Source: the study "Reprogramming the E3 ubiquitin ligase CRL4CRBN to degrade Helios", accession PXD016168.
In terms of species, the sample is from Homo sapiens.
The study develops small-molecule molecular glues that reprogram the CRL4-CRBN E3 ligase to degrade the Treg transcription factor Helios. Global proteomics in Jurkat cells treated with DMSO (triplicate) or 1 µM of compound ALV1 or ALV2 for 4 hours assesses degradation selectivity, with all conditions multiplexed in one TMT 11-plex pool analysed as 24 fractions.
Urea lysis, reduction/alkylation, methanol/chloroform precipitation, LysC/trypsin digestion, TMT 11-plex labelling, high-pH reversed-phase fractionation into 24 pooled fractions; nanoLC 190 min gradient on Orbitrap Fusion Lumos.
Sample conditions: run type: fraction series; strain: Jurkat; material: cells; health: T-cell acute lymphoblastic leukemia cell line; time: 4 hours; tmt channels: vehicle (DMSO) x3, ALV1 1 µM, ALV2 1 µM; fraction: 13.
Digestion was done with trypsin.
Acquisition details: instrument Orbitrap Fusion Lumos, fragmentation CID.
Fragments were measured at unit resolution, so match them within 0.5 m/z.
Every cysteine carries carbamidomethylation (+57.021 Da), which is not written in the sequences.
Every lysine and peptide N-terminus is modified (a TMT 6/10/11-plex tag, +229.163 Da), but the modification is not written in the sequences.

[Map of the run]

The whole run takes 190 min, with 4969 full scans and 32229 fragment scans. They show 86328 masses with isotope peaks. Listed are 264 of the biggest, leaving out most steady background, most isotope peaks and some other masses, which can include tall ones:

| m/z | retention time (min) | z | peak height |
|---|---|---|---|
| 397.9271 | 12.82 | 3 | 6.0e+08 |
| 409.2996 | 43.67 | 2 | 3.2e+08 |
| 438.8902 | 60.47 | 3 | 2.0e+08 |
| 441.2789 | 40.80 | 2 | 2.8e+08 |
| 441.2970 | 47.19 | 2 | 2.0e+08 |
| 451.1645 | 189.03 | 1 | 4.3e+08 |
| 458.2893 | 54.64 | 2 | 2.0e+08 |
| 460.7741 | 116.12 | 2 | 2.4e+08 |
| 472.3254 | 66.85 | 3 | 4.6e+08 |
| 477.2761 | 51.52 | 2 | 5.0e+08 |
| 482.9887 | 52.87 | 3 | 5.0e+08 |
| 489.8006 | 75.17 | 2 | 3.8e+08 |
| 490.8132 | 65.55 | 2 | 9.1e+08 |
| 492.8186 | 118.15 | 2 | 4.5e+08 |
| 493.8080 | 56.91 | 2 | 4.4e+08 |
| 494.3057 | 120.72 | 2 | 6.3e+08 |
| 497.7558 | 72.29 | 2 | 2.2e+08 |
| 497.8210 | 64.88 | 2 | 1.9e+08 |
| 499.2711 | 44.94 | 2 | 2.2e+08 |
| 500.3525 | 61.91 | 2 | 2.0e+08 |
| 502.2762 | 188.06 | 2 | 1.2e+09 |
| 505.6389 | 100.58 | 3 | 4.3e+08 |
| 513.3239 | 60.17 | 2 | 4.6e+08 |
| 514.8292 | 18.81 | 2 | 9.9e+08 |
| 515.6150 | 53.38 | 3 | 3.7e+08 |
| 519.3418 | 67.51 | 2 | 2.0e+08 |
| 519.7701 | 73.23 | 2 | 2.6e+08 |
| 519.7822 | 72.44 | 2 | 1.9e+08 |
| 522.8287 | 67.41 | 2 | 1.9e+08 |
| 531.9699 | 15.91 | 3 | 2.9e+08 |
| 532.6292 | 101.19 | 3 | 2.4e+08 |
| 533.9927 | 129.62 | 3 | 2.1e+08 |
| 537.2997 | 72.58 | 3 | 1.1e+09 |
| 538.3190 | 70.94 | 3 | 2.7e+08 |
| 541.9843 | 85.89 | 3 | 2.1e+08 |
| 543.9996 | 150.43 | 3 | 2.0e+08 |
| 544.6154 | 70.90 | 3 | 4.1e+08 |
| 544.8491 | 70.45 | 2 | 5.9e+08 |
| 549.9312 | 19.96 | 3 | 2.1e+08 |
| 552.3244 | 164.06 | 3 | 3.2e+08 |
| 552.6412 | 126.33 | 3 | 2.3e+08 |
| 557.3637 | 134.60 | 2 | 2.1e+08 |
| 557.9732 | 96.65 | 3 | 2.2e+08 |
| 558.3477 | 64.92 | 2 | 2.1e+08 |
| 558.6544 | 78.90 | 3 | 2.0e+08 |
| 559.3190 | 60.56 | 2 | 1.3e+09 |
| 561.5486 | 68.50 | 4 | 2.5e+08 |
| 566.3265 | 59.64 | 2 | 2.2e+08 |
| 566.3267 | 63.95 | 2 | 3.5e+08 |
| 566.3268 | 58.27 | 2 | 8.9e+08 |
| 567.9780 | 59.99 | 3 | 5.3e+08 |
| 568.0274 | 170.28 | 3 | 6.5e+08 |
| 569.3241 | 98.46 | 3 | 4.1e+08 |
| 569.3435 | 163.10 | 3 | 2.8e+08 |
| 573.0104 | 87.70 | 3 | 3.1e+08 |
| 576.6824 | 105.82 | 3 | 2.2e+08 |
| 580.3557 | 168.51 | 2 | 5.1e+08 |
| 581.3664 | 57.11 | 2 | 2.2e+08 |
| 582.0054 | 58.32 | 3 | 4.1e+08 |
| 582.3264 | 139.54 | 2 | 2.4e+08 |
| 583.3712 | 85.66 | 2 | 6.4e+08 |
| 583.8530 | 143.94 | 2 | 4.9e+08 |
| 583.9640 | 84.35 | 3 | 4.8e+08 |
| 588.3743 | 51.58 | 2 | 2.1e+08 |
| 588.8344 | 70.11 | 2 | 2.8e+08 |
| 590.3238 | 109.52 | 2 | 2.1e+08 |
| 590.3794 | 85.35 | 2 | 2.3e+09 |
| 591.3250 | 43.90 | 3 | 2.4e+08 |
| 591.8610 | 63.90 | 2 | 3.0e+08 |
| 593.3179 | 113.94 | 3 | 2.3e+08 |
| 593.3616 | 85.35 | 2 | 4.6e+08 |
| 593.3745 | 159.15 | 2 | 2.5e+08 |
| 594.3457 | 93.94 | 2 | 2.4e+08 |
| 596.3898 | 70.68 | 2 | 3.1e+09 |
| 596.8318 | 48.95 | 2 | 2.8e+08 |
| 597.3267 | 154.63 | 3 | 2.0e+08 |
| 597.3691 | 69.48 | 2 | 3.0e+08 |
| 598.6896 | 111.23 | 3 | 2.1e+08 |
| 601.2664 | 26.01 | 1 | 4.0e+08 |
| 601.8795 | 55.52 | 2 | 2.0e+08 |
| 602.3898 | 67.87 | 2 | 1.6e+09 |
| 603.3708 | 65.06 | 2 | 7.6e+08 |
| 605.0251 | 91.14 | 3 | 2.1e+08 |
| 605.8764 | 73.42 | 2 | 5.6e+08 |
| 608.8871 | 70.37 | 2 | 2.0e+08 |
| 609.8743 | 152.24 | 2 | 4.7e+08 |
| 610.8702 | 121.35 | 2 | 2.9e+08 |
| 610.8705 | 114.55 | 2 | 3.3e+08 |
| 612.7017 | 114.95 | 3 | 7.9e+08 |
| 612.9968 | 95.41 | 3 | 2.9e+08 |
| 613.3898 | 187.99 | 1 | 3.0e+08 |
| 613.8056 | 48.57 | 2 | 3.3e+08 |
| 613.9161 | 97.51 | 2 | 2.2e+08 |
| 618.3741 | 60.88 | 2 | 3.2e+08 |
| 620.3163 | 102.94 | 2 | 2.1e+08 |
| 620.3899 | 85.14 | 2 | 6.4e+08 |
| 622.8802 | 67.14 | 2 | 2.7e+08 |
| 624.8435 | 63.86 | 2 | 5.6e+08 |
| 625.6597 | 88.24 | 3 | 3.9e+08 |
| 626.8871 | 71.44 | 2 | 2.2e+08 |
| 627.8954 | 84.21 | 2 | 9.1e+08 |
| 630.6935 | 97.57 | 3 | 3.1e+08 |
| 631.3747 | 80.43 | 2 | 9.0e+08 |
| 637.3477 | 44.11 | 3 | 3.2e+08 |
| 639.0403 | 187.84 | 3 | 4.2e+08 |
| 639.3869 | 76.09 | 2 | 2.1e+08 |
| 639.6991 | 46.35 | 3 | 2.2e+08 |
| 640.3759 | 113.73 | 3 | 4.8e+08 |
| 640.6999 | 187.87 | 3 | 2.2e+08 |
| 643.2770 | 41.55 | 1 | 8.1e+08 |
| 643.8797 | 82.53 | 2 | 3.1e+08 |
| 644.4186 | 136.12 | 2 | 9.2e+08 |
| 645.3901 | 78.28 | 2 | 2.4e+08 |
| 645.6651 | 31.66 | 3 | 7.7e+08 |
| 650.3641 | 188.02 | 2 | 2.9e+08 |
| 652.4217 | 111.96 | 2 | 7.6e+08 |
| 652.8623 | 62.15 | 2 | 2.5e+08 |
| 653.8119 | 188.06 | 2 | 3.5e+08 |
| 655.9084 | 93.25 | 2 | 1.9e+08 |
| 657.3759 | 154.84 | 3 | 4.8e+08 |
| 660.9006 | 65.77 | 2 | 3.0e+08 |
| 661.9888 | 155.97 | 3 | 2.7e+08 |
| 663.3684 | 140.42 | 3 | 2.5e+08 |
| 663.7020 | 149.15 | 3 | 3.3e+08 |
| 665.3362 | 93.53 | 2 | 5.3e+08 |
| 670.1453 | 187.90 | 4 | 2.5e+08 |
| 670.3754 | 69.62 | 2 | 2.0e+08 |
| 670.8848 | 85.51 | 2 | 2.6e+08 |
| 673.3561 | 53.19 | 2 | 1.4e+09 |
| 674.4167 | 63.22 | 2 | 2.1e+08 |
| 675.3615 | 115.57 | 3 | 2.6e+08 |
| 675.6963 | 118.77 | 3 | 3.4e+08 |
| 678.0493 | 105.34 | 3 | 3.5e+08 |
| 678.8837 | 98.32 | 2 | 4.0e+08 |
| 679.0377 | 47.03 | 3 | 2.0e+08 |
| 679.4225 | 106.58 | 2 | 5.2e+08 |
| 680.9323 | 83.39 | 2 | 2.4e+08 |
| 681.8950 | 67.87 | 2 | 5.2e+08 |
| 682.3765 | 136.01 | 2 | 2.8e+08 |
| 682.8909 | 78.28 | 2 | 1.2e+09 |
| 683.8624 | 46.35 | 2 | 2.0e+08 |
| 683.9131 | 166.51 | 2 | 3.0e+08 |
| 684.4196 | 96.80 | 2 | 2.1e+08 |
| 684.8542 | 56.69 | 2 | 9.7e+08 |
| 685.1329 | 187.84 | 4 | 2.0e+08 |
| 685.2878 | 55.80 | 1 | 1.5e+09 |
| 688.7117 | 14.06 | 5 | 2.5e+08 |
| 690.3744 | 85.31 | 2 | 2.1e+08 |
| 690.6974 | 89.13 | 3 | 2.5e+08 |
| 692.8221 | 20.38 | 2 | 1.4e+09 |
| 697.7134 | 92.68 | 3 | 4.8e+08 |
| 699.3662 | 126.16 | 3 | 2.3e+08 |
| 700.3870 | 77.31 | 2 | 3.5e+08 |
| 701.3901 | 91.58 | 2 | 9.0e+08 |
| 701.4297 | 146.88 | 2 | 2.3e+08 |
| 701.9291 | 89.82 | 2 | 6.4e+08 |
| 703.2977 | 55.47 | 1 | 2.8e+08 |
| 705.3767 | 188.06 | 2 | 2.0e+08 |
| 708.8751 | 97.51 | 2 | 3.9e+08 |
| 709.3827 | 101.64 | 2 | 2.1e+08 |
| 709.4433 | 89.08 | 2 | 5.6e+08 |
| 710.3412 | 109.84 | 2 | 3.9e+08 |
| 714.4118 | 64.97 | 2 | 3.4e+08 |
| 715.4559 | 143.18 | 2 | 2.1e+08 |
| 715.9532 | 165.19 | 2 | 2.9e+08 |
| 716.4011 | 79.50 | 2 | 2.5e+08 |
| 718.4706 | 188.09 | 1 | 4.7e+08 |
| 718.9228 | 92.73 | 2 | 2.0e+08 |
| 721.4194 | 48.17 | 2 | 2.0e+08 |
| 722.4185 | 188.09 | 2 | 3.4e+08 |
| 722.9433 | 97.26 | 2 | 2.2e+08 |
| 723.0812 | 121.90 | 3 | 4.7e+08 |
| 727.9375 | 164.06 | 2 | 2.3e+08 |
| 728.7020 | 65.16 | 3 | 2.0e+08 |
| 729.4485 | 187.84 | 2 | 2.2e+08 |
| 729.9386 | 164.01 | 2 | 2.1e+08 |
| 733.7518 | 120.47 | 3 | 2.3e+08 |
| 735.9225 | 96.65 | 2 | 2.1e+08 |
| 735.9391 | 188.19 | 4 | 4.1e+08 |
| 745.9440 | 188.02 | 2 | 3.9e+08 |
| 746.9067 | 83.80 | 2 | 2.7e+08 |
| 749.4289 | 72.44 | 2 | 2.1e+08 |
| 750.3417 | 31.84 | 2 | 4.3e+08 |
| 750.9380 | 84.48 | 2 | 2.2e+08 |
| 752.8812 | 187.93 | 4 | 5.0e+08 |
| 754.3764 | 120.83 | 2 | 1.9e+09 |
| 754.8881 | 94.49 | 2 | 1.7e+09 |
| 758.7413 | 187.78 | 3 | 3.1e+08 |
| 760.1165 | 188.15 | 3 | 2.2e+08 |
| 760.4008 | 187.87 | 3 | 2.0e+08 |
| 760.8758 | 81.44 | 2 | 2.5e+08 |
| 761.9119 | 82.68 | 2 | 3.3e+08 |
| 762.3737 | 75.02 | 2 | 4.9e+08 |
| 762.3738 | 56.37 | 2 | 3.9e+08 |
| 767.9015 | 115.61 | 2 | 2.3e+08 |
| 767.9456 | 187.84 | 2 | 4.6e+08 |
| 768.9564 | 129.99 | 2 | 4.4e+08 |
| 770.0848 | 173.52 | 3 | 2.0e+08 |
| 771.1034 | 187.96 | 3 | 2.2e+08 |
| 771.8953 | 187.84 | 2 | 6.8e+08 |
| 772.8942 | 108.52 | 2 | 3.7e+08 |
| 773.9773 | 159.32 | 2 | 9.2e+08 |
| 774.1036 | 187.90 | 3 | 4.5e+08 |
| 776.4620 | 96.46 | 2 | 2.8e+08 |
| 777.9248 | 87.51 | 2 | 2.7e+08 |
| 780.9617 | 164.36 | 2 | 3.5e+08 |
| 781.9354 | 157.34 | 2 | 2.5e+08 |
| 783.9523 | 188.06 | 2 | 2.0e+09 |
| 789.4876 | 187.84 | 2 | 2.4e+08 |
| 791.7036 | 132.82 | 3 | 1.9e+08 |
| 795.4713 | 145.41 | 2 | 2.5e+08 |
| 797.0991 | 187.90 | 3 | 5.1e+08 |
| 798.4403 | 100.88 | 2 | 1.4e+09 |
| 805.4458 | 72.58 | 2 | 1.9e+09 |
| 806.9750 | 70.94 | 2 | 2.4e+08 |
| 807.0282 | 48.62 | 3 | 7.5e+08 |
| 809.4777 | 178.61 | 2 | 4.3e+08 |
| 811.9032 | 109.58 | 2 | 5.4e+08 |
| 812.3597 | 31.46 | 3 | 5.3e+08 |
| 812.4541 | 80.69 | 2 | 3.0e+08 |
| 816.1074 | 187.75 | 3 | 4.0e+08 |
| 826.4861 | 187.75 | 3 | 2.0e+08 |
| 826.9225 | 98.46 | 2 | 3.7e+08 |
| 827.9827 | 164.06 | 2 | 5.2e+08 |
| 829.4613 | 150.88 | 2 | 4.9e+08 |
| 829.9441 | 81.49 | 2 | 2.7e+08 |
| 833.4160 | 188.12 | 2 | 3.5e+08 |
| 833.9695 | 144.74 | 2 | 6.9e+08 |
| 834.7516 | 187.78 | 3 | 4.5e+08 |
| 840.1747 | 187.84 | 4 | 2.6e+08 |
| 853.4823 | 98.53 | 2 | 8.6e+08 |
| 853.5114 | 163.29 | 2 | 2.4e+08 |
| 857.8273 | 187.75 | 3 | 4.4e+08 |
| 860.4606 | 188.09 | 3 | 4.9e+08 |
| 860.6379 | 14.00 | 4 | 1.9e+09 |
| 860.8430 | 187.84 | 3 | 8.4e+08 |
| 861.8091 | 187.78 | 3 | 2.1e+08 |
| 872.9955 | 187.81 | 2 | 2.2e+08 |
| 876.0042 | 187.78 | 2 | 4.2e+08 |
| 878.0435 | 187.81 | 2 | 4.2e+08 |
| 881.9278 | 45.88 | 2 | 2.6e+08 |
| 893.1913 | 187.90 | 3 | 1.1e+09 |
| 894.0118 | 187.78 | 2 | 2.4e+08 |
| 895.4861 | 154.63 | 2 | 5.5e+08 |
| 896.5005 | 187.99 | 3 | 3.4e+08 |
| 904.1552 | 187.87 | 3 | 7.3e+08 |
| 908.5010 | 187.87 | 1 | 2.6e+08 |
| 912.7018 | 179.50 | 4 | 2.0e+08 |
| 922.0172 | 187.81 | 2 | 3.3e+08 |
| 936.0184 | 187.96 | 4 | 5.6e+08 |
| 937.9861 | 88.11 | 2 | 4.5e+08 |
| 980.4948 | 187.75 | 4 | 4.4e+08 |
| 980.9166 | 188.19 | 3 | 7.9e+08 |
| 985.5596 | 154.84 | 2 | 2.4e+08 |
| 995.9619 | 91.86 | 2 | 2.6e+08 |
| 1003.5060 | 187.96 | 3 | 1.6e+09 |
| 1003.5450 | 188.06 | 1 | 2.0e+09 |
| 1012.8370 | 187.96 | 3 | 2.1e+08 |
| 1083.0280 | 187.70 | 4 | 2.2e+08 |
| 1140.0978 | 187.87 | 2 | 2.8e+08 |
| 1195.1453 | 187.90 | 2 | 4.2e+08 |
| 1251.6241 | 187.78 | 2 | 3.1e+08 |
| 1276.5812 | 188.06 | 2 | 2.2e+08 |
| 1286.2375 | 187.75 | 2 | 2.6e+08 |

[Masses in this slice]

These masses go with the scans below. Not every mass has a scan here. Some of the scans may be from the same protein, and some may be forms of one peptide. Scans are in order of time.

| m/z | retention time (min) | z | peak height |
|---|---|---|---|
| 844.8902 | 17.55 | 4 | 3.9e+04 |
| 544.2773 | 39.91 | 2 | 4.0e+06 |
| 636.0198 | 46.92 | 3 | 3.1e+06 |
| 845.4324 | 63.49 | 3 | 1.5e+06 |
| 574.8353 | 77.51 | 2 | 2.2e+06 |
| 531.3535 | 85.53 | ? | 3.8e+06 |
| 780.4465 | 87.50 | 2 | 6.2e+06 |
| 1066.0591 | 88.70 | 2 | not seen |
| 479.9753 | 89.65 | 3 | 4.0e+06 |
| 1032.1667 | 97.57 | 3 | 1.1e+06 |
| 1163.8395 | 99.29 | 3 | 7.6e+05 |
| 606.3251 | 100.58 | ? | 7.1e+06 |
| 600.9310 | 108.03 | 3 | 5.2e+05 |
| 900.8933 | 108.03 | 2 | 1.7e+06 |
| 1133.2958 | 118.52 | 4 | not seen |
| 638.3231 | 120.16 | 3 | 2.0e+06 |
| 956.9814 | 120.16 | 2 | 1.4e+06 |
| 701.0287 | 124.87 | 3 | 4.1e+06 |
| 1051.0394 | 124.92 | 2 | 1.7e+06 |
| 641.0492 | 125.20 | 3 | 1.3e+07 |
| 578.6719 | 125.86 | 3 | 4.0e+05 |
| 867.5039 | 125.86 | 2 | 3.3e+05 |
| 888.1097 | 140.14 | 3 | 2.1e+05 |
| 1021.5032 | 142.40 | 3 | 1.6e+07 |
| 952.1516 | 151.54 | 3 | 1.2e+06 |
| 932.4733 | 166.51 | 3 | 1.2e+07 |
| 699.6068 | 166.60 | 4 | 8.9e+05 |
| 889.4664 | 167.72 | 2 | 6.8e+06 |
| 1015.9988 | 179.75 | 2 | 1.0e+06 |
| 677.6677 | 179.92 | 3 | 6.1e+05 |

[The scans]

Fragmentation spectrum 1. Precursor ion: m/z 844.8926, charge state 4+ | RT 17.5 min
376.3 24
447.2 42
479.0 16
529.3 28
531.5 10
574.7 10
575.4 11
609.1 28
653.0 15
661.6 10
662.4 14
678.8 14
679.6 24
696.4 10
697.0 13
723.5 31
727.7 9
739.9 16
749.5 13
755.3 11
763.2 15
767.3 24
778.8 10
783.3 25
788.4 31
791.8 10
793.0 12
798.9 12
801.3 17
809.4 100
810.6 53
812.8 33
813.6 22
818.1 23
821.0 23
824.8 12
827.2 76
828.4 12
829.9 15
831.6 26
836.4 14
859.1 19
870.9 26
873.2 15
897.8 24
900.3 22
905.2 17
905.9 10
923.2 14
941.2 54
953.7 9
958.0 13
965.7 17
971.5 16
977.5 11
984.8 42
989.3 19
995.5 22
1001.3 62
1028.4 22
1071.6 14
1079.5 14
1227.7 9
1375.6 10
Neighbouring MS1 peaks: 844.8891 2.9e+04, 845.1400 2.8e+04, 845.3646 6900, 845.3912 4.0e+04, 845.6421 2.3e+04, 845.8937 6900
Candidates:
- AEVPSSSSSSSSSSSSSSSSSSSSSSSSSQAK (0.99)
Fragment assignments: y1 376.3 | y2 447.2 | b3 529.3 | y3 575.4 | y4 662.4 | y13(2+) 723.5 | y5 749.5 | b16-18(2+) 827.2 | y6 836.4 | y17(2+) 897.8 | b18(2+) 923.2 | y18(2+) 941.2 | y19(2+) 984.8 | y20(2+) 1028.4 | y21(2+) 1071.6 | y9-18 1079.5 | b25(2+) 1227.7

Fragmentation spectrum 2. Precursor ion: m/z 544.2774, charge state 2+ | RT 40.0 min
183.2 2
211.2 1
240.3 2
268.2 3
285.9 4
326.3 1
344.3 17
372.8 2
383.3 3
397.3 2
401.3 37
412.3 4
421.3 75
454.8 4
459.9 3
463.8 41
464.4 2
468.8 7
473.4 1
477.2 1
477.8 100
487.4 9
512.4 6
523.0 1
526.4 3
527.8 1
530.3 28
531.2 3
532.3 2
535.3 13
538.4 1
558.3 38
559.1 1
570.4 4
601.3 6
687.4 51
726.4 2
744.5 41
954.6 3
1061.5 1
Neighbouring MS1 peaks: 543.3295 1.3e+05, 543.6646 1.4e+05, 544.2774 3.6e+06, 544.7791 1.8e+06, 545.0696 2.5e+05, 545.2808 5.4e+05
Candidates:
- EGAAEGPLD (0.99)
Fragment assignments: y3 344.3 | y4-18 383.3 | y4 401.3 | b3 487.4 | y5-18 512.4 | y5 530.3 | y5 M+1 531.2 | p-18(2+) 535.3 | b4 558.3 | y6 601.3 | b5 687.4 | b6-18 726.4 | b6 744.5 | b8 954.6

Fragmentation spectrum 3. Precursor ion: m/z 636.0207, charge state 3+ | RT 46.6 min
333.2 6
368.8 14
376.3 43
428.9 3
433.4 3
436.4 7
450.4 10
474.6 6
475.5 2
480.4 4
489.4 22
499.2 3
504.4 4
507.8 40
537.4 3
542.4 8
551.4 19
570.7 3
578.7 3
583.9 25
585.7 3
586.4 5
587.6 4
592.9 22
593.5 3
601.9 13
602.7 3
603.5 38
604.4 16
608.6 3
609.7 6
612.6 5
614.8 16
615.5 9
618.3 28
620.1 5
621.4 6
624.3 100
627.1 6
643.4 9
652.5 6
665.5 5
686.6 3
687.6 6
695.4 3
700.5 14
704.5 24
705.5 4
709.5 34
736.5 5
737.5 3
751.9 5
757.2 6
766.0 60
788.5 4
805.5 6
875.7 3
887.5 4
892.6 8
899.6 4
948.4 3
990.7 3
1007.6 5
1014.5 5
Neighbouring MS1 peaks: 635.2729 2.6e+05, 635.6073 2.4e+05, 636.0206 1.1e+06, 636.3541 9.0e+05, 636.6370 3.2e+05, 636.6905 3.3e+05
Candidates:
- IHGQAYDSTTNLK (0.99)
Fragment assignments: b5(2+) 368.8 | y1 376.3 | b6(2+) 450.4 | b2 480.4 | y2 489.4 | y7(2+) 504.4 | b7(2+) 507.8 | b3 537.4 | b8(2+) 551.4 | b9-18(2+) 592.9 | b9(2+) 601.9 | y3 603.5 | y3 M+1 604.4 | y9(2+) 621.4 | b10-18(2+) 643.4 | b10(2+) 652.5 | b4 665.5 | b11-18(2+) 700.5 | y4 704.5 | y4 M+1 705.5 | b11(2+) 709.5 | b5 736.5 | b5 M+1 737.5 | b12(2+) 766.0 | y5-17 788.5 | y5 805.5 | y6 892.6 | b6 899.6 | y7 1007.6 | b7 1014.5

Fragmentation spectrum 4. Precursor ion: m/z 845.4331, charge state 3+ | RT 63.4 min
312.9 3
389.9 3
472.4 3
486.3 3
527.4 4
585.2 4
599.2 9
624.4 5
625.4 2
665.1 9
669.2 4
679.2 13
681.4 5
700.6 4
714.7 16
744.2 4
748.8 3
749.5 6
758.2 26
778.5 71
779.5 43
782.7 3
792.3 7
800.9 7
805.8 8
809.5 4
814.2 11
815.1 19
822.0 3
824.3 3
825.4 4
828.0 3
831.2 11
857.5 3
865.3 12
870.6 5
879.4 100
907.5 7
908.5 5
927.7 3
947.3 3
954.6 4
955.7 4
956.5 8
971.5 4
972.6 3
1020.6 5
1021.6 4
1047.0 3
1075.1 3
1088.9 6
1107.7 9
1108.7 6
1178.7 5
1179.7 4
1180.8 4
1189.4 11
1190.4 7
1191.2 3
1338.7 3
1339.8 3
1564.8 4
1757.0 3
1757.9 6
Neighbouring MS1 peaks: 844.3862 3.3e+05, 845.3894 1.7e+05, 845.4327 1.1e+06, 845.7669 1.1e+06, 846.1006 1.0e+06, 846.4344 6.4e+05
Candidates:
- GRPGLCTPQCASLEPGPPAPSR (0.99)
Fragment assignments: y6(2+) 312.9 | y8(2+) 389.9 | b7(2+) 486.3 | y5 527.4 | b9(2+) 599.2 | y6 624.4 | y6 M+1 625.4 | b10(2+) 679.2 | y7 681.4 | b11(2+) 714.7 | b12(2+) 758.2 | y8 778.5 | y8 M+1 779.5 | y15(2+) 782.7 | b13-18(2+) or b13-17(2+) 805.8 | b13(2+) 814.2 | b6 870.6 | b14(2+) 879.4 | y9 907.5 | y9 M+1 908.5 | b15(2+) 927.7 | b7-17 954.6 | b7 971.5 | b7 M+1 972.6 | y10 1020.6 | y10 M+1 1021.6 | y11 1107.7 | y11 M+1 1108.7 | b21(2+) 1180.8 | b14 1757.0

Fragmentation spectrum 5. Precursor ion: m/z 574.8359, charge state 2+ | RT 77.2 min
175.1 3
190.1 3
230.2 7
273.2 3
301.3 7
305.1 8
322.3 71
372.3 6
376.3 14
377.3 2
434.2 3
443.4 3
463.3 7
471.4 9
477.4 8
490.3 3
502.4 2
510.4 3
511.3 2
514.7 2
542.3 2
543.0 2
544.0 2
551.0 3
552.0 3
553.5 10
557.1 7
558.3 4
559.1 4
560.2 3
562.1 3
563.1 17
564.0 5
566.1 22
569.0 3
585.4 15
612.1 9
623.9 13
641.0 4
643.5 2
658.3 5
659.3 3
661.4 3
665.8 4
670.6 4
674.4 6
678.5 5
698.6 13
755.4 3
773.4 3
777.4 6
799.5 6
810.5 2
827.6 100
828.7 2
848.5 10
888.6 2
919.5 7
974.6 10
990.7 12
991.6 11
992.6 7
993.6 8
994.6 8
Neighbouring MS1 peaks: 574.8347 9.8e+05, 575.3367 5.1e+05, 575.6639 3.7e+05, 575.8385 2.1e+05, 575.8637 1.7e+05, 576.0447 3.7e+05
Candidates:
- AAVNIEFR (0.99)
Fragment assignments: a1 273.2 | b1 301.3 | y2 322.3 | b2 372.3 | a3 443.4 | b3 471.4 | p-18(2+) 566.1 | b4 585.4 | y5-17 661.4 | a5 670.6 | y5 678.5 | b5 698.6 | y6 777.4 | a6 799.5 | b6-17 810.5 | b6 827.6 | b6 M+1 828.7 | y7 848.5 | b7 974.6

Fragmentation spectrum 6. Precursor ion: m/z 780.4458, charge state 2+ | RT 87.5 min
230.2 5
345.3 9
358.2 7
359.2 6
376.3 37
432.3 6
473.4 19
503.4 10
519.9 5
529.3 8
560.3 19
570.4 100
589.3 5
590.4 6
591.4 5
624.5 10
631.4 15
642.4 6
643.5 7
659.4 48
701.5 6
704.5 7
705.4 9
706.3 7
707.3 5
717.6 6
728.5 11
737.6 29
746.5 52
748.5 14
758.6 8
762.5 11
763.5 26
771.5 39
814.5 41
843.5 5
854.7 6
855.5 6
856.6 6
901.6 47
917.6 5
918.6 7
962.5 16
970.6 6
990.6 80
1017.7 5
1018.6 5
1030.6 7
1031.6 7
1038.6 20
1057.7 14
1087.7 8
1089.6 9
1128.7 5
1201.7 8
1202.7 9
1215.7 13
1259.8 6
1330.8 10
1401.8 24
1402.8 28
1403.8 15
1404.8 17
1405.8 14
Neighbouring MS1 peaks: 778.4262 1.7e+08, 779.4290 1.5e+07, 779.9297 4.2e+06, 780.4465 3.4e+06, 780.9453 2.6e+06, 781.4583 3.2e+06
Candidates:
- DSAGVSPFPPK (0.99)
Fragment assignments: b1 345.3 | y1-18 358.2 | y1 376.3 | b2 432.3 | y2 473.4 | b3 503.4 | y8(2+) 529.3 | b4 560.3 | y3 570.4 | a5 631.4 | b5-17 642.4 | b5 659.4 | y4 717.6 | b6-18 728.5 | b6 746.5 | p-18(2+) 771.5 | y5 814.5 | b7 843.5 | y6 901.6 | a8 962.5 | b8 990.6 | y8 1057.7 | b9 1087.7 | y9 1128.7 | y10 1215.7

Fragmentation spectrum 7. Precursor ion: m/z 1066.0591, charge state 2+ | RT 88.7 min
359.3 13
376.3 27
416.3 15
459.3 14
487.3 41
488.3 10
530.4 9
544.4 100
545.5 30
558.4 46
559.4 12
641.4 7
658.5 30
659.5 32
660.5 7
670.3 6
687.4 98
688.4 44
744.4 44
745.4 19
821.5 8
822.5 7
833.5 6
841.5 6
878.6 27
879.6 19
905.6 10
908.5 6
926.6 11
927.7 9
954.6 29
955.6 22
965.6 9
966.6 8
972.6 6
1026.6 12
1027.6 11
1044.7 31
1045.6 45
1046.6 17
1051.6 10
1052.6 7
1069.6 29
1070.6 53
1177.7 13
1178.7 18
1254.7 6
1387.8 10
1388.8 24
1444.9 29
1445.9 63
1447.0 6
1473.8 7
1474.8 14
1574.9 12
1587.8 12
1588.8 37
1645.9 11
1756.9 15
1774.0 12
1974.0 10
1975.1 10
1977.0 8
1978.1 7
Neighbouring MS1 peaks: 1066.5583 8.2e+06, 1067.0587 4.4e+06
Compared with scan 2, this peptide measures about 1043.56 Da heavier. Shared peaks include scan 2's b3, b4, b5, b6 and b8. Shifted by that mass: that scan's y3 to 1387.8 (y11 here), y4 to 1444.9 (y12 here).
Candidates:
- EGAAEGPLDPSGYNPAK (0.99)
Fragment assignments: b1 359.3 | y1 376.3 | b2 416.3 | a3 459.3 | b3 487.3 | b3 M+1 488.3 | a4 530.4 | y3 544.4 | y3 M+1 545.5 | b4 558.4 | b4 M+1 559.4 | y4-17 641.4 | y4 658.5 | a5 659.5 | b5-17 670.3 | b5 687.4 | b5 M+1 688.4 | b6 744.4 | b6 M+1 745.4 | y5 821.5 | b7 841.5 | y6 878.6 | y6 M+1 879.6 | a8 926.6 | b8 954.6 | b8 M+1 955.6 | y7 965.6 | y8-17 1045.6 | y8-17 M+1 1046.6 | b9-18 1051.6 | b9 1069.6 | y9 1177.7 | y11 1387.8 | y12 1444.9 | b13 1473.8 | b14 1587.8

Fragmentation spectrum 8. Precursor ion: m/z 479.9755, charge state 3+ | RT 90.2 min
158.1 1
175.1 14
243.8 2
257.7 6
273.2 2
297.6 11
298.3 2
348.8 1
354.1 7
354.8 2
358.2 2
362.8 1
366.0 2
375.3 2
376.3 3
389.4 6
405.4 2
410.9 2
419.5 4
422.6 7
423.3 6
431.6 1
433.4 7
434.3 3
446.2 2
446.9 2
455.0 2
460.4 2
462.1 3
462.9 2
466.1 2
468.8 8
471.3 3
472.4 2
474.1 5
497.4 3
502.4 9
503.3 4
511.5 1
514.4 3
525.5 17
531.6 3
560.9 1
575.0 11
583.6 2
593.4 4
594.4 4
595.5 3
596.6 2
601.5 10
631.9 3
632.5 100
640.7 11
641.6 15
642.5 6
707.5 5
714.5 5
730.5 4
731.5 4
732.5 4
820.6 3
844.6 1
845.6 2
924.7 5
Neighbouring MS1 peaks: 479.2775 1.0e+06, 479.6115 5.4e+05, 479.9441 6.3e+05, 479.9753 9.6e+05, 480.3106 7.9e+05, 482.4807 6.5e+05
Candidates:
- QRPLLVLVDR (0.99)
Fragment assignments: y1 175.1 | y3 389.4 | b5(2+) 419.5 | b6(2+) 468.8 | b2-17 497.4 | y4 502.4 | y4 M+1 503.3 | b2 514.4 | b7(2+) 525.5 | b8(2+) 575.0 | b3-18 593.4 | y5 601.5 | b9(2+) 632.5 | b4-17 707.5 | y6 714.5 | b5-17 820.6 | y8 924.7

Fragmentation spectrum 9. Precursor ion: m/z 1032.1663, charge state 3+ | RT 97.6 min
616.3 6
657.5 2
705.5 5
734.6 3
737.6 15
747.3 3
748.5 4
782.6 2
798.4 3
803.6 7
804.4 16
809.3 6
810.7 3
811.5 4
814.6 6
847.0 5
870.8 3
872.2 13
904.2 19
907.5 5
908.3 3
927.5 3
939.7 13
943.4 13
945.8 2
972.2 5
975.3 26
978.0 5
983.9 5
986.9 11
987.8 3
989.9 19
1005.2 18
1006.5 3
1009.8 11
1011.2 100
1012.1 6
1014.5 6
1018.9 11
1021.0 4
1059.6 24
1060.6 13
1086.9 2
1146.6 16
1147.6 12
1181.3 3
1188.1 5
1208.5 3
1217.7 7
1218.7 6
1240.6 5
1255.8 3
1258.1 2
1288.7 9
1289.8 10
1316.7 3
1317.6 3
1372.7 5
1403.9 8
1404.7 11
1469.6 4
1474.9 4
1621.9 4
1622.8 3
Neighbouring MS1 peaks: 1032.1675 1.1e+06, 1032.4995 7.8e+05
Candidates:
- M[+15.9949]KPPAACAGDM[+15.9949]ADAASPCSVVNDLR (0.90)
Fragment assignments: b2 734.6 | b10(2+) 737.6 | a3 803.6 | b3-17 814.6 | b13(2+) 904.2 | b14(2+) 939.7 | b15(2+) 975.3 | b16-18(2+) 1009.8 | b16(2+) 1018.9 | y9 1059.6 | y9 M+1 1060.6 | y10 1146.6 | y10 M+1 1147.6 | y23(2+) 1181.3 | y11 1217.7 | y11 M+1 1218.7 | y12 1288.7 | b21(2+) 1289.8 | y15 1621.9 | y15 M+1 1622.8

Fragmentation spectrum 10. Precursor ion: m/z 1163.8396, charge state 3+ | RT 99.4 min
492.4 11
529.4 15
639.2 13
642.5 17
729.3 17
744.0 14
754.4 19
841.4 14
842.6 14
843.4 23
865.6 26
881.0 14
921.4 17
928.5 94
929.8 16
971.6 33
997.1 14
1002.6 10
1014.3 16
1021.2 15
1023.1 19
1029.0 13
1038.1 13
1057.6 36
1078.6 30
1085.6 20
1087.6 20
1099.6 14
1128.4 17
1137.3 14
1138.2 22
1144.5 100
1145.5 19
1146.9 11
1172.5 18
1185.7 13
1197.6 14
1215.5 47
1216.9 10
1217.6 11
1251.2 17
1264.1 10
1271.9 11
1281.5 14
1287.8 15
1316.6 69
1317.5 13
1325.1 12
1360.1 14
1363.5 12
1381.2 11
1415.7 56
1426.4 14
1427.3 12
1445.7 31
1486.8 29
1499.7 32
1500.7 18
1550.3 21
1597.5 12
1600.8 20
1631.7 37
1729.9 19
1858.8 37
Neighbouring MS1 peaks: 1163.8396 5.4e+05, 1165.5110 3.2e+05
Candidates:
- SPDLSNQNSDQANEEWETASESSDFTSER (0.99)
Fragment assignments: y4 492.4 | b3 or y9(2+) 529.4 | y5 639.2 | b4 642.5 | b5 729.3 | b12(2+) 744.0 | y6 754.4 | y7 841.4 | b6 843.4 | b14(2+) 865.6 | y15(2+) 881.0 | y8 928.5 | b7 971.6 | y17(2+) 1002.6 | b16(2+) 1023.1 | y18-18(2+) 1029.0 | y18(2+) 1038.1 | y9 1057.6 | b17-18(2+) 1078.6 | b8 1085.6 | b17(2+) 1087.6 | b18(2+) 1138.2 | y10 1144.5 | y10 M+1 1145.5 | y11-18 1197.6 | y11 1215.5 | y22-18(2+) 1251.2 | b21(2+) 1281.5 | b10 1287.8 | y12 1316.6 | y12 M+1 1317.5 | b22(2+) 1325.1 | y24(2+) 1381.2 | b11 1415.7 | b24(2+) 1426.4 | y13 1445.7 | b12 1486.8 | b25(2+) 1499.7 | b26(2+) 1550.3 | b13 1600.8 | y14 1631.7 | b14 1729.9 | b15 1858.8

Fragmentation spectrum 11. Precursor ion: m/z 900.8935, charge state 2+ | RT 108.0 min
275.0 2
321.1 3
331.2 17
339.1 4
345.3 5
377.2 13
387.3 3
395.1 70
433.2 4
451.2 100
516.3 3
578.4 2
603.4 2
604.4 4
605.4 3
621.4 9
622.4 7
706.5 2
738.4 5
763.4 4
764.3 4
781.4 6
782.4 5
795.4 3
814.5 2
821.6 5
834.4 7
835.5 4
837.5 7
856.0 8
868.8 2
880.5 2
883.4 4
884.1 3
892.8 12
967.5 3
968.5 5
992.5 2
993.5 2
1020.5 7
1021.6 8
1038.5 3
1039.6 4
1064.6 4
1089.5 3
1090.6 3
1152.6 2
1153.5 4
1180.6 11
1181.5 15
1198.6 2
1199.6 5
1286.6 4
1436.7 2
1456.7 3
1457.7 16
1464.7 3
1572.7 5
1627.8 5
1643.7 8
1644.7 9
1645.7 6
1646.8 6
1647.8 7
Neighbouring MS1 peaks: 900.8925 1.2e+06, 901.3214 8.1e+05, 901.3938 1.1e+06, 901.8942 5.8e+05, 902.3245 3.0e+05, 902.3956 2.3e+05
Candidates:
- DGNSCAWCPWYR (0.99)
Fragment assignments: b1 345.3 | b3 516.3 | y4-17 604.4 | y4 621.4 | y5-17 764.3 | y5 781.4 | b6 834.4 | b6 M+1 835.5 | p-17(2+) 892.8 | y6 967.5 | b7 1020.5 | y7-17 1021.6 | y7 1038.5 | a8 1152.6 | b8 1180.6 | y8-17 1181.5 | y8 1198.6 | y11 1456.7

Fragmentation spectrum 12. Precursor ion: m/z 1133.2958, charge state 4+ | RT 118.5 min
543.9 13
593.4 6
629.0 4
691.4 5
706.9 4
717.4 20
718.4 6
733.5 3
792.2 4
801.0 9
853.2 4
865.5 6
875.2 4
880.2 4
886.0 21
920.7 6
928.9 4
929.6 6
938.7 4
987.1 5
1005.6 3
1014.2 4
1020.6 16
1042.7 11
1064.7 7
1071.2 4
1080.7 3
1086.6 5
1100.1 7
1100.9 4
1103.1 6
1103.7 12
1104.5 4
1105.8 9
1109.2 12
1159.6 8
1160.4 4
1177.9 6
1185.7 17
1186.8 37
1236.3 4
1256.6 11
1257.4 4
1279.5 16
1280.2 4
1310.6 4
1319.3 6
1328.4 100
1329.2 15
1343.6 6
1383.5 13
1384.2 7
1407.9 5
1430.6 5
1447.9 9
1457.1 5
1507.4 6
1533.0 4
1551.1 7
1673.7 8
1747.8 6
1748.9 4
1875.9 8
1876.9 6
Candidates:
- SSPSEPSNAVASSSTEQPSVS[+79.9663]PSSSVFSQHAIGSSTEVQK (0.45)
- SSPSEPSNAVASSSTEQPSVSPSSSVFS[+79.9663]QHAIGSSTEVQK (0.10)
- SSPSEPSNAVASSSTEQPS[+79.9663]VSPSSSVFSQHAIGSSTEVQK (0.10)
Same sequence; the site is what is uncertain.
Fragment assignments (best match): b9(2+) 543.9 | b5 717.4 | b5 M+1 718.4 | y13(2+) 801.0 | y23(3+) 886.0 | y6 920.7 | y8 1064.7 | b20-18(2+) 1071.2 | b9 1086.6 | y19(2+) 1103.1 | p-98(4+) 1109.2 | b10 1185.7 | y20(2+) 1186.8 | y21(2+) 1236.3 | b11 1256.6 | b11 M+1 1257.4 | y22(2+) or y23-98(2+) 1279.5 | y23(2+) 1328.4 | y25-98(2+) 1407.9 | b13 1430.6 | y25-18(2+) 1447.9 | y26(2+) 1507.4 | b17 1875.9 | b17 M+1 1876.9

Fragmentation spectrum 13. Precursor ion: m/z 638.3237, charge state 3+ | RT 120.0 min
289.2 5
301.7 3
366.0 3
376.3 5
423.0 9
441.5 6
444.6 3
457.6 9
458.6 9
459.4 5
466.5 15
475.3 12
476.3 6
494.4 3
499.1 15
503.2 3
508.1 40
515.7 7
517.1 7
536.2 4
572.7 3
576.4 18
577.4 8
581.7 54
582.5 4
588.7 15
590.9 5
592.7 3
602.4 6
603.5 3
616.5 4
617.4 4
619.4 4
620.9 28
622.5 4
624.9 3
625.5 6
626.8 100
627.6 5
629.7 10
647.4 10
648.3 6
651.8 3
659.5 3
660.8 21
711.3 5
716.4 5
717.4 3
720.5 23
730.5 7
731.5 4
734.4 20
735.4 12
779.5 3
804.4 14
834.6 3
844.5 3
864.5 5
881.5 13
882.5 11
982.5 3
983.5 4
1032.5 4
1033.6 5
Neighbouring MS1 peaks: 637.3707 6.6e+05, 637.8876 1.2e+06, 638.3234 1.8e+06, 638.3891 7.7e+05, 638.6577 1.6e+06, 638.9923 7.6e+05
Candidates:
- ICVQNSTFSATWNR (0.99)
Fragment assignments: y2 289.2 | b5(2+) 423.0 | y7(2+) 441.5 | b6(2+) 466.5 | y3 475.3 | b7-18(2+) 508.1 | y4 576.4 | y4 M+1 577.4 | b8-18(2+) 581.7 | b3 602.4 | y5 647.4 | y6-18 716.4 | b4 730.5 | b4 M+1 731.5 | y6 734.4 | y6 M+1 735.4 | b5 844.5 | y7 881.5 | y8 982.5 | b7 1032.5

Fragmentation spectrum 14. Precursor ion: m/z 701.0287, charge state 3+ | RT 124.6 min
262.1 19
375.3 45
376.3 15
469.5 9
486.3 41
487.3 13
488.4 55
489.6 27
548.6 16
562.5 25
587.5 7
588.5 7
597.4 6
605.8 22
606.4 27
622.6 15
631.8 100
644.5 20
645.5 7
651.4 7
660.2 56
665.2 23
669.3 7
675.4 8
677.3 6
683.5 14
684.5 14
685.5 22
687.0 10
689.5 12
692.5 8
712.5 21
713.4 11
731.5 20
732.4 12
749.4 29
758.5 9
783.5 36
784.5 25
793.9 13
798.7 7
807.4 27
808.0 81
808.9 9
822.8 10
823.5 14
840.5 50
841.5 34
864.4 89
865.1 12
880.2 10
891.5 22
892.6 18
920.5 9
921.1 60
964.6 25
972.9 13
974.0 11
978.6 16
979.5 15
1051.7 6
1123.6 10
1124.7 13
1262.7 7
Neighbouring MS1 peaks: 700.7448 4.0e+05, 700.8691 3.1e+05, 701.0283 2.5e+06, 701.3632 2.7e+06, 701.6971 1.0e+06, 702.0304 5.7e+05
Candidates:
- AGQPEAGPWSCSGVILSR (0.99)
Fragment assignments: y2 262.1 | y3 375.3 | y3 M+1 376.3 | b3 486.3 | b3 M+1 487.3 | y4 488.4 | b9(2+) 562.5 | y5 587.5 | b10(2+) 605.8 | y11(2+) 631.8 | y6 644.5 | y6 M+1 645.5 | y12(2+) 660.2 | b5 712.5 | b5 M+1 713.4 | y7 731.5 | y7 M+1 732.4 | b6 783.5 | b14-18(2+) 798.7 | b14(2+) 807.4 | b7-17 823.5 | b7 840.5 | b7 M+1 841.5 | b15(2+) 864.4 | y8 891.5 | b16(2+) or b8-17 920.5 | y9 978.6 | b9 1123.6

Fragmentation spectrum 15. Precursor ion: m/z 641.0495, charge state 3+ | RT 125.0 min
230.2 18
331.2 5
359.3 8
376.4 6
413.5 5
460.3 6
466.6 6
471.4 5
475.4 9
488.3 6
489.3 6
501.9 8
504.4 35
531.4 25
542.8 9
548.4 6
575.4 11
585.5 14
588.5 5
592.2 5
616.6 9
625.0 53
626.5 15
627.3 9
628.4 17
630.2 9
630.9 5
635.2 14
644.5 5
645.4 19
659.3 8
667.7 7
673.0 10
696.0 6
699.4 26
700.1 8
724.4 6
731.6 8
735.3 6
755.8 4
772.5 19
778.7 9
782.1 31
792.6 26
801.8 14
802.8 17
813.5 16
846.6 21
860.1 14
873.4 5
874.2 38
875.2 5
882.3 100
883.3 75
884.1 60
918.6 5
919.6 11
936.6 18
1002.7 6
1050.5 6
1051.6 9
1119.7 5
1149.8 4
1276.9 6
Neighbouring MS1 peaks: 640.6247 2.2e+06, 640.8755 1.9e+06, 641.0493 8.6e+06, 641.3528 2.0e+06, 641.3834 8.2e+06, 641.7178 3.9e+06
Candidates:
- ETAIQFKPPLYR (0.99)
Fragment assignments: a1 331.2 | b1 359.3 | y6(2+) 501.9 | b3 531.4 | y4 548.4 | y7(2+) 575.4 | b4-18 626.5 | y5-17 628.4 | p-18(3+) 635.2 | b4 644.5 | y5 645.4 | y9(2+) 696.0 | y10(2+) 731.6 | b5 772.5 | y11(2+) 782.1 | b10(2+) 792.6 | b11(2+) 874.2 | b6 919.6 | y6 1002.7 | y7 1149.8 | b7 1276.9

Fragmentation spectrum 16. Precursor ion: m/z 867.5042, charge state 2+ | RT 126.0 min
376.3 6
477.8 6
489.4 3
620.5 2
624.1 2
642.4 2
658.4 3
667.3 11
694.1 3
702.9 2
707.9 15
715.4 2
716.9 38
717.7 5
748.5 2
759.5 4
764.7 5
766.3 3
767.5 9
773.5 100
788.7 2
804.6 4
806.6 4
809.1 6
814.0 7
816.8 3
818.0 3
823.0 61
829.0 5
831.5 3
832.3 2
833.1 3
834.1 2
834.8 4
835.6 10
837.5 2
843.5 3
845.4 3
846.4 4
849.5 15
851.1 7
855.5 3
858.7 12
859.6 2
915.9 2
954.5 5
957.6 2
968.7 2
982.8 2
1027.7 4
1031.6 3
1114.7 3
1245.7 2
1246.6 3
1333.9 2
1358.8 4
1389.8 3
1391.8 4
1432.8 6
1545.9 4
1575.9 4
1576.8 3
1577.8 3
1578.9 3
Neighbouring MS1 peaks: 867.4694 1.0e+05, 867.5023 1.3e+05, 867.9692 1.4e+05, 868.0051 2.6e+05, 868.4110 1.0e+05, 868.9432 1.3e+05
Candidates:
- IGNNSAAAVSMLK (0.85)
Fragment assignments: y1 376.3 | y2 489.4 | y3 620.5 | y4 707.9 | b5 715.4 | y5 806.6 | p-18(2+) 858.7 | b9 1027.7 | b10 1114.7 | b11 1245.7 | b12 1358.8 | y12 1391.8

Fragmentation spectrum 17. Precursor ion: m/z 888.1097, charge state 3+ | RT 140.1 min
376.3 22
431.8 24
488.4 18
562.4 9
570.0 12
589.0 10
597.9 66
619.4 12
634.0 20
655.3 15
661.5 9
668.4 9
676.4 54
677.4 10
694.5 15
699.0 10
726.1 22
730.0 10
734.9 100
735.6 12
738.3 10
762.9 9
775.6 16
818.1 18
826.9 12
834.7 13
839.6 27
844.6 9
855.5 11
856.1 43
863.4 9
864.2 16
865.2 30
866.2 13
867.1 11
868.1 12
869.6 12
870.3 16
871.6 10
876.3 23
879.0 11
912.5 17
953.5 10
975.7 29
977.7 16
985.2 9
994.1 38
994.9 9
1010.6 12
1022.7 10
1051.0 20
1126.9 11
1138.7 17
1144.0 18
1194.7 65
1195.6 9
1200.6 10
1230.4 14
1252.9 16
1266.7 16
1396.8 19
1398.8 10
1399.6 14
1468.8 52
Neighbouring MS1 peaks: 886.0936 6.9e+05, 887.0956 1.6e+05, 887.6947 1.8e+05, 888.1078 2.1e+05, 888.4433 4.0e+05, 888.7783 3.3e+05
Candidates:
- HYGFQLYQSDPSGNYGGWK (0.99)
Fragment assignments: y1 376.3 | b5(2+) 431.8 | b6(2+) 488.4 | y2 562.4 | b7(2+) 570.0 | y9(2+) 597.9 | y3 619.4 | b8(2+) 634.0 | y10(2+) 655.3 | y4 676.4 | y11(2+) 699.0 | b10-18(2+) 726.1 | b10(2+) 734.9 | y12(2+) 762.9 | b12-18(2+) 818.1 | b12(2+) 826.9 | y5 839.6 | y13(2+) or b5-18 844.6 | b13(2+) 855.5 | b14(2+) 912.5 | y6 953.5 | b6 975.7 | b15-18(2+) 985.2 | b15(2+) 994.1 | y7 1010.6 | b16(2+) 1022.7 | b17(2+) 1051.0 | b7 1138.7 | b18(2+) 1144.0 | y9 1194.7 | y9 M+1 1195.6 | b8 1266.7 | y11 1396.8 | b10 1468.8

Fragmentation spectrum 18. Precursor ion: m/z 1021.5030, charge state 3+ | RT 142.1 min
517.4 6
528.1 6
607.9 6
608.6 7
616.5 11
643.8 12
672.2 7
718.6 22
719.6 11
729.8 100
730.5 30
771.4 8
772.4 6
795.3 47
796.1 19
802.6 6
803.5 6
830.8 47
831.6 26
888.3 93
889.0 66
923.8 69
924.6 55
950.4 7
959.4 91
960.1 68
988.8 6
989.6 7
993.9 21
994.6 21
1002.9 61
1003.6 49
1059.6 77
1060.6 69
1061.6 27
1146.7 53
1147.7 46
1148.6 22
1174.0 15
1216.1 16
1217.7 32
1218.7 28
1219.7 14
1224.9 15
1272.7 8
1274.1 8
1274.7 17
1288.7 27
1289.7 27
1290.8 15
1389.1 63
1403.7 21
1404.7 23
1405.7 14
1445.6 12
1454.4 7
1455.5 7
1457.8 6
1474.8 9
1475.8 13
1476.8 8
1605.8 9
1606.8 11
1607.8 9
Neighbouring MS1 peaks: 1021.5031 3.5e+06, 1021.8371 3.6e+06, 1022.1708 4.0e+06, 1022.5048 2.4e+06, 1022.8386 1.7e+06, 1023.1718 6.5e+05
Relative to scan 9, the neutral mass is about 31.99 Da lighter. The peaks in common include that scan's y9, y10, y11 and y12. Shifted by that mass, divided by the ion's charge: that scan's b13(2+) to 888.3, b14(2+) to 923.8, b15(2+) to 959.4, b16(2+) to 1002.9, b21(2+) to 1274.1.
Candidates:
- MKPPAACAGDMADAASPCSVVNDLR (0.99)
Fragment assignments: y4 517.4 | b6(2+) 528.1 | b7(2+) 607.9 | y5 616.5 | b8(2+) 643.8 | b9(2+) 672.2 | b2 718.6 | b2 M+1 719.6 | b10(2+) 729.8 | b11(2+) 795.3 | y7 802.6 | b12(2+) 830.8 | b13(2+) 888.3 | b14(2+) 923.8 | b15(2+) 959.4 | b16(2+) 1002.9 | y9 1059.6 | y10 1146.7 | y10 M+1 1147.7 | y11 1217.7 | y11 M+1 1218.7 | b21(2+) 1274.1 | y12 1288.7 | y12 M+1 1289.7 | y13 1403.7 | y13 M+1 1404.7 | b10 1457.8 | y14 1474.8 | y15 1605.8

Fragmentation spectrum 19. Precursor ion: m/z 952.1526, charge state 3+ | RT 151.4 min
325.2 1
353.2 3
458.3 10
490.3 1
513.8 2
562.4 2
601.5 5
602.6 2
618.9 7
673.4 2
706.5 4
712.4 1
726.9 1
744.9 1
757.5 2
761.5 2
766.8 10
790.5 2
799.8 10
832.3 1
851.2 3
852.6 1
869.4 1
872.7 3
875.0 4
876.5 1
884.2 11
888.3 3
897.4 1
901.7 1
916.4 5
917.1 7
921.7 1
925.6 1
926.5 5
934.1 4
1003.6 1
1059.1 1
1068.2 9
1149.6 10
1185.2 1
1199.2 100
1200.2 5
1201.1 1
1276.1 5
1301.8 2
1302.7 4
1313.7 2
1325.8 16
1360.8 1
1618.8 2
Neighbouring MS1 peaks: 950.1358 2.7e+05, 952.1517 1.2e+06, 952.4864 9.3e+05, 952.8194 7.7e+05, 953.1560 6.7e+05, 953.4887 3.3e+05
Candidates:
- RPHDYQPLPGMSENPSVYVPGVVS (0.90)
Fragment assignments: y5 458.3 | b8(2+) 618.9 | b18(3+) 766.8 | b19(3+) 799.8 | b21(3+) 851.2 | b22(3+) 884.2 | b14(2+) 926.5 | b17(2+) 1068.2 | b18(2+) 1149.6 | b19(2+) 1199.2 | b21(2+) 1276.1 | b22(2+) 1325.8 | y16 1618.8

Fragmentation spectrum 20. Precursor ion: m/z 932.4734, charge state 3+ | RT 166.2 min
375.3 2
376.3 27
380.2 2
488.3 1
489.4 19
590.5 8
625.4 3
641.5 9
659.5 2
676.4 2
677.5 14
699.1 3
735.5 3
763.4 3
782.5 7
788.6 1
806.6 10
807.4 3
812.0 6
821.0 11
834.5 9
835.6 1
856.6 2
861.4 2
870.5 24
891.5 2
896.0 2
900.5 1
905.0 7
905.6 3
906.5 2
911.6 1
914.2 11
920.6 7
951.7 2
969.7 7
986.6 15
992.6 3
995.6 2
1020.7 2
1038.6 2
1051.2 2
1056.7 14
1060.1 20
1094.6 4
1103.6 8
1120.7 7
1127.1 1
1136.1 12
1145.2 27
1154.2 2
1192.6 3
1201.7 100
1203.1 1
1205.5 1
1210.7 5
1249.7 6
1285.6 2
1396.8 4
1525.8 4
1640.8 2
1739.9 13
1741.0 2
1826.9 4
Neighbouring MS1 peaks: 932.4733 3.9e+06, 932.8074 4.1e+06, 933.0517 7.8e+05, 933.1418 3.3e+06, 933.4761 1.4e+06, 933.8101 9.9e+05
Candidates:
- VYDQVGTQEFEDVSYESTLK (0.99)
Fragment assignments: y1 376.3 | y2 489.4 | y3 590.5 | b9(2+) 625.4 | y4 677.5 | b10(2+) 699.1 | b4 735.5 | b11(2+) 763.4 | y5 806.6 | y5 M+1 807.4 | b12-18(2+) 812.0 | b12(2+) 821.0 | b5 834.5 | b5 M+1 835.6 | b13-18(2+) 861.4 | b13(2+) 870.5 | b6 891.5 | b14-18(2+) 905.0 | b14(2+) 914.2 | y6 969.7 | b15-18(2+) 986.6 | b7 992.6 | b16-18(2+) 1051.2 | y7 1056.7 | b16(2+) 1060.1 | b17-18(2+) 1094.6 | b17(2+) or b8-17 1103.6 | b8 1120.7 | b18-18(2+) 1145.2 | b19-18(2+) 1201.7 | b19(2+) 1210.7 | b9 1249.7 | b10 1396.8 | b11 1525.8 | b12 1640.8 | b13 1739.9 | b13 M+1 1741.0 | b14 1826.9

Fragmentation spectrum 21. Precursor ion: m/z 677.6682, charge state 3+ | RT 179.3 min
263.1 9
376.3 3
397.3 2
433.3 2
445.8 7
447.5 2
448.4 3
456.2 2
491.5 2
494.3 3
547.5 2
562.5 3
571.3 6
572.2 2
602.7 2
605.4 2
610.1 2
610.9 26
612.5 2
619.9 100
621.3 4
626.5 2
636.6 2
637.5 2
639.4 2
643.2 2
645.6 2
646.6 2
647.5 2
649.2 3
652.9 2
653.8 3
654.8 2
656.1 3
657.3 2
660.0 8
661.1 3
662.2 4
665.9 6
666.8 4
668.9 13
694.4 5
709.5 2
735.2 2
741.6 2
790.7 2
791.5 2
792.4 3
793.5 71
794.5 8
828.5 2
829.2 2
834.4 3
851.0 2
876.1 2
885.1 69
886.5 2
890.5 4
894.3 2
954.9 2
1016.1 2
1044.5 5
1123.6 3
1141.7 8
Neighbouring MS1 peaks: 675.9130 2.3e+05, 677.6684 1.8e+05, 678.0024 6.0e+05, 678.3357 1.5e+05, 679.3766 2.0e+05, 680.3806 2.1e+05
Candidates:
- YWDVPPPGFEHITPM[+15.9949] (0.99)
Fragment assignments: y2 263.1 | y11-18(2+) 610.9 | y11(2+) 619.9 | y12(2+) 668.9 | b3 694.4 | b4 793.5 | b4 M+1 794.5 | b12(2+) 834.4 | b13-18(2+) 876.1 | b13(2+) 885.1 | y9 1044.5 | b8 or y10 1141.7

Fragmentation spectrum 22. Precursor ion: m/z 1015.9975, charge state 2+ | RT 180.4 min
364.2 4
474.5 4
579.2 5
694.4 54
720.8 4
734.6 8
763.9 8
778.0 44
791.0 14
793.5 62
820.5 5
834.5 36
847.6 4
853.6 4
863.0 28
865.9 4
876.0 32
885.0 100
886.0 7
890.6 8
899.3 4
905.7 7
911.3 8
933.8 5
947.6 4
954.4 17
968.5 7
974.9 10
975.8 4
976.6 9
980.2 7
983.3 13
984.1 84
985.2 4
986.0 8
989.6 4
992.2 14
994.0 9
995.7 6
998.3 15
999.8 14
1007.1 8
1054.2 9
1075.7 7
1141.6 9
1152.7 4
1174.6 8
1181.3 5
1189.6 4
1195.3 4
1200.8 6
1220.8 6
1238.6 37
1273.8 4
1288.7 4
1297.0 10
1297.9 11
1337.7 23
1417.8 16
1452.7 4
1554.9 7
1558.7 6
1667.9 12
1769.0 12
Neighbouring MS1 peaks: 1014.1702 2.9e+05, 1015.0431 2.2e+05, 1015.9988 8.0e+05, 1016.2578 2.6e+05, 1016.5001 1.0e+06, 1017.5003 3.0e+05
Same neutral mass as scan 21, at another charge. Shared peaks include that scan's b3, b4, b12(2+) and b13(2+).
Candidates:
- YWDVPPPGFEHITPM[+15.9949] (0.99)
Fragment assignments: y3 364.2 | y8(2+) 474.5 | b2 579.2 | b3 694.4 | b11(2+) 778.0 | b4 793.5 | b12(2+) 834.5 | b13(2+) 885.0 | b5 or y7 890.6 | y8 947.6 | p-18(2+) 1007.1 | y10 or b8 1141.6 | y11-18 1220.8 | y11 1238.6 | b9 1288.7 | y12 1337.7 | b10 1417.8 | y13 1452.7 | b11 1554.9 | b12 1667.9 | b13 1769.0

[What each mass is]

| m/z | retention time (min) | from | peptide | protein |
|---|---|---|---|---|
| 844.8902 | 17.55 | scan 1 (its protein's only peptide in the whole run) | AEVPSSSSSSSSSSSSSSSSSSSSSSSSSQAK | ZNF865 (rests on one peptide) |
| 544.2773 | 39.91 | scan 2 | EGAAEGPLD | LIG1 |
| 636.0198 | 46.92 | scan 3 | IHGQAYDSTTNLK | ZMYM1 |
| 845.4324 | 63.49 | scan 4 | GRPGLCTPQCASLEPGPPAPSR | TYSND1 |
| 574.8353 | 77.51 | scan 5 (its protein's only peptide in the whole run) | AAVNIEFR | ABCG1 (rests on one peptide) |
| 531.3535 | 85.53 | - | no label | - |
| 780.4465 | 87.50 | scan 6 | DSAGVSPFPPK | PRRC2A |
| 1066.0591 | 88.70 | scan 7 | EGAAEGPLDPSGYNPAK | LIG1 |
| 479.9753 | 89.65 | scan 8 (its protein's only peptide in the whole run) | QRPLLVLVDR | SCFD1 (rests on one peptide) |
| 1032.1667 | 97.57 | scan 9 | M[+15.9949]KPPAACAGDM[+15.9949]ADAASPCSVVNDLR | THOP1 |
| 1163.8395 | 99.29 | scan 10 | SPDLSNQNSDQANEEWETASESSDFTSER | PRRC2A |
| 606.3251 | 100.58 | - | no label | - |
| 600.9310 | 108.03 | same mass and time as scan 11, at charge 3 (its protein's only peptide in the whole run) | DGNSCAWCPWYR | USP32 (rests on one peptide) |
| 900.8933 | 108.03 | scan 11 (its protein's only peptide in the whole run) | DGNSCAWCPWYR | USP32 (rests on one peptide) |
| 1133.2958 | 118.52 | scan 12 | SSPSEPSNAVASSSTEQPSVS[+79.9663]PSSSVFSQHAIGSSTEVQK (only a guess) | ZMYM1, if the peptide is right |
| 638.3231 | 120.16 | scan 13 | ICVQNSTFSATWNR | MRPL37 |
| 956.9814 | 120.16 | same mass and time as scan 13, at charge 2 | ICVQNSTFSATWNR | MRPL37 |
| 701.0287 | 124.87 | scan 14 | AGQPEAGPWSCSGVILSR | TYSND1 |
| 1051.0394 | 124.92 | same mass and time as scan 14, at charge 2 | AGQPEAGPWSCSGVILSR | TYSND1 |
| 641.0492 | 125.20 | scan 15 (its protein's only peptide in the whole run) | ETAIQFKPPLYR | HENMT1 (rests on one peptide) |
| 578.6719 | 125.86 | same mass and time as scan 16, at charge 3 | IGNNSAAAVSMLK | PSMA4 |
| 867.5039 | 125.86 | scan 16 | IGNNSAAAVSMLK | PSMA4 |
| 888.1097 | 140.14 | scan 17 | HYGFQLYQSDPSGNYGGWK | PSMA4 |
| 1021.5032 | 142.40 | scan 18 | MKPPAACAGDMADAASPCSVVNDLR | THOP1 |
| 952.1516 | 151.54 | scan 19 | RPHDYQPLPGMSENPSVYVPGVVS | U2AF2 |
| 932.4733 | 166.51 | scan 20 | VYDQVGTQEFEDVSYESTLK | THOP1 |
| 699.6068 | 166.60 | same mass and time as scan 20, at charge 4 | VYDQVGTQEFEDVSYESTLK | THOP1 |
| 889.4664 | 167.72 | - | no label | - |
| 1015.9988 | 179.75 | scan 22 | YWDVPPPGFEHITPM[+15.9949] | U2AF2 |
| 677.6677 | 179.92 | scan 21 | YWDVPPPGFEHITPM[+15.9949] | U2AF2 |

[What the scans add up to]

- Scans 2 and 7: 2 peptides of DNA ligase 1 (LIG1, P18858). These scans cover residues 254-270 of its 919 residues.
- Scans 4 and 14: 2 peptides of Peroxisomal leader peptide-processing protease (TYSND1, Q2T9J0). These scans cover residues 24-41 and 101-122 of its 566 residues.
- Scans 6 and 10: 2 peptides of Protein PRRC2A (PRRC2A, P48634). These scans cover residues 1306-1334 and 1549-1559 of its 2157 residues.
- Scans 9, 18 and 20: 2 peptides of Thimet oligopeptidase (THOP1, P52888). These scans cover residues 1-25 and 47-66 of its 689 residues.
- Scans 16 and 17: 2 peptides of Proteasome subunit alpha type-4 (PSMA4, P25789). These scans cover residues 142-160 and 164-176 of its 261 residues.
- Scans 19, 21 and 22: 2 peptides of Splicing factor U2AF 65 kDa subunit (U2AF2, P26368). These scans cover residues 91-105 and 228-251 of its 475 residues.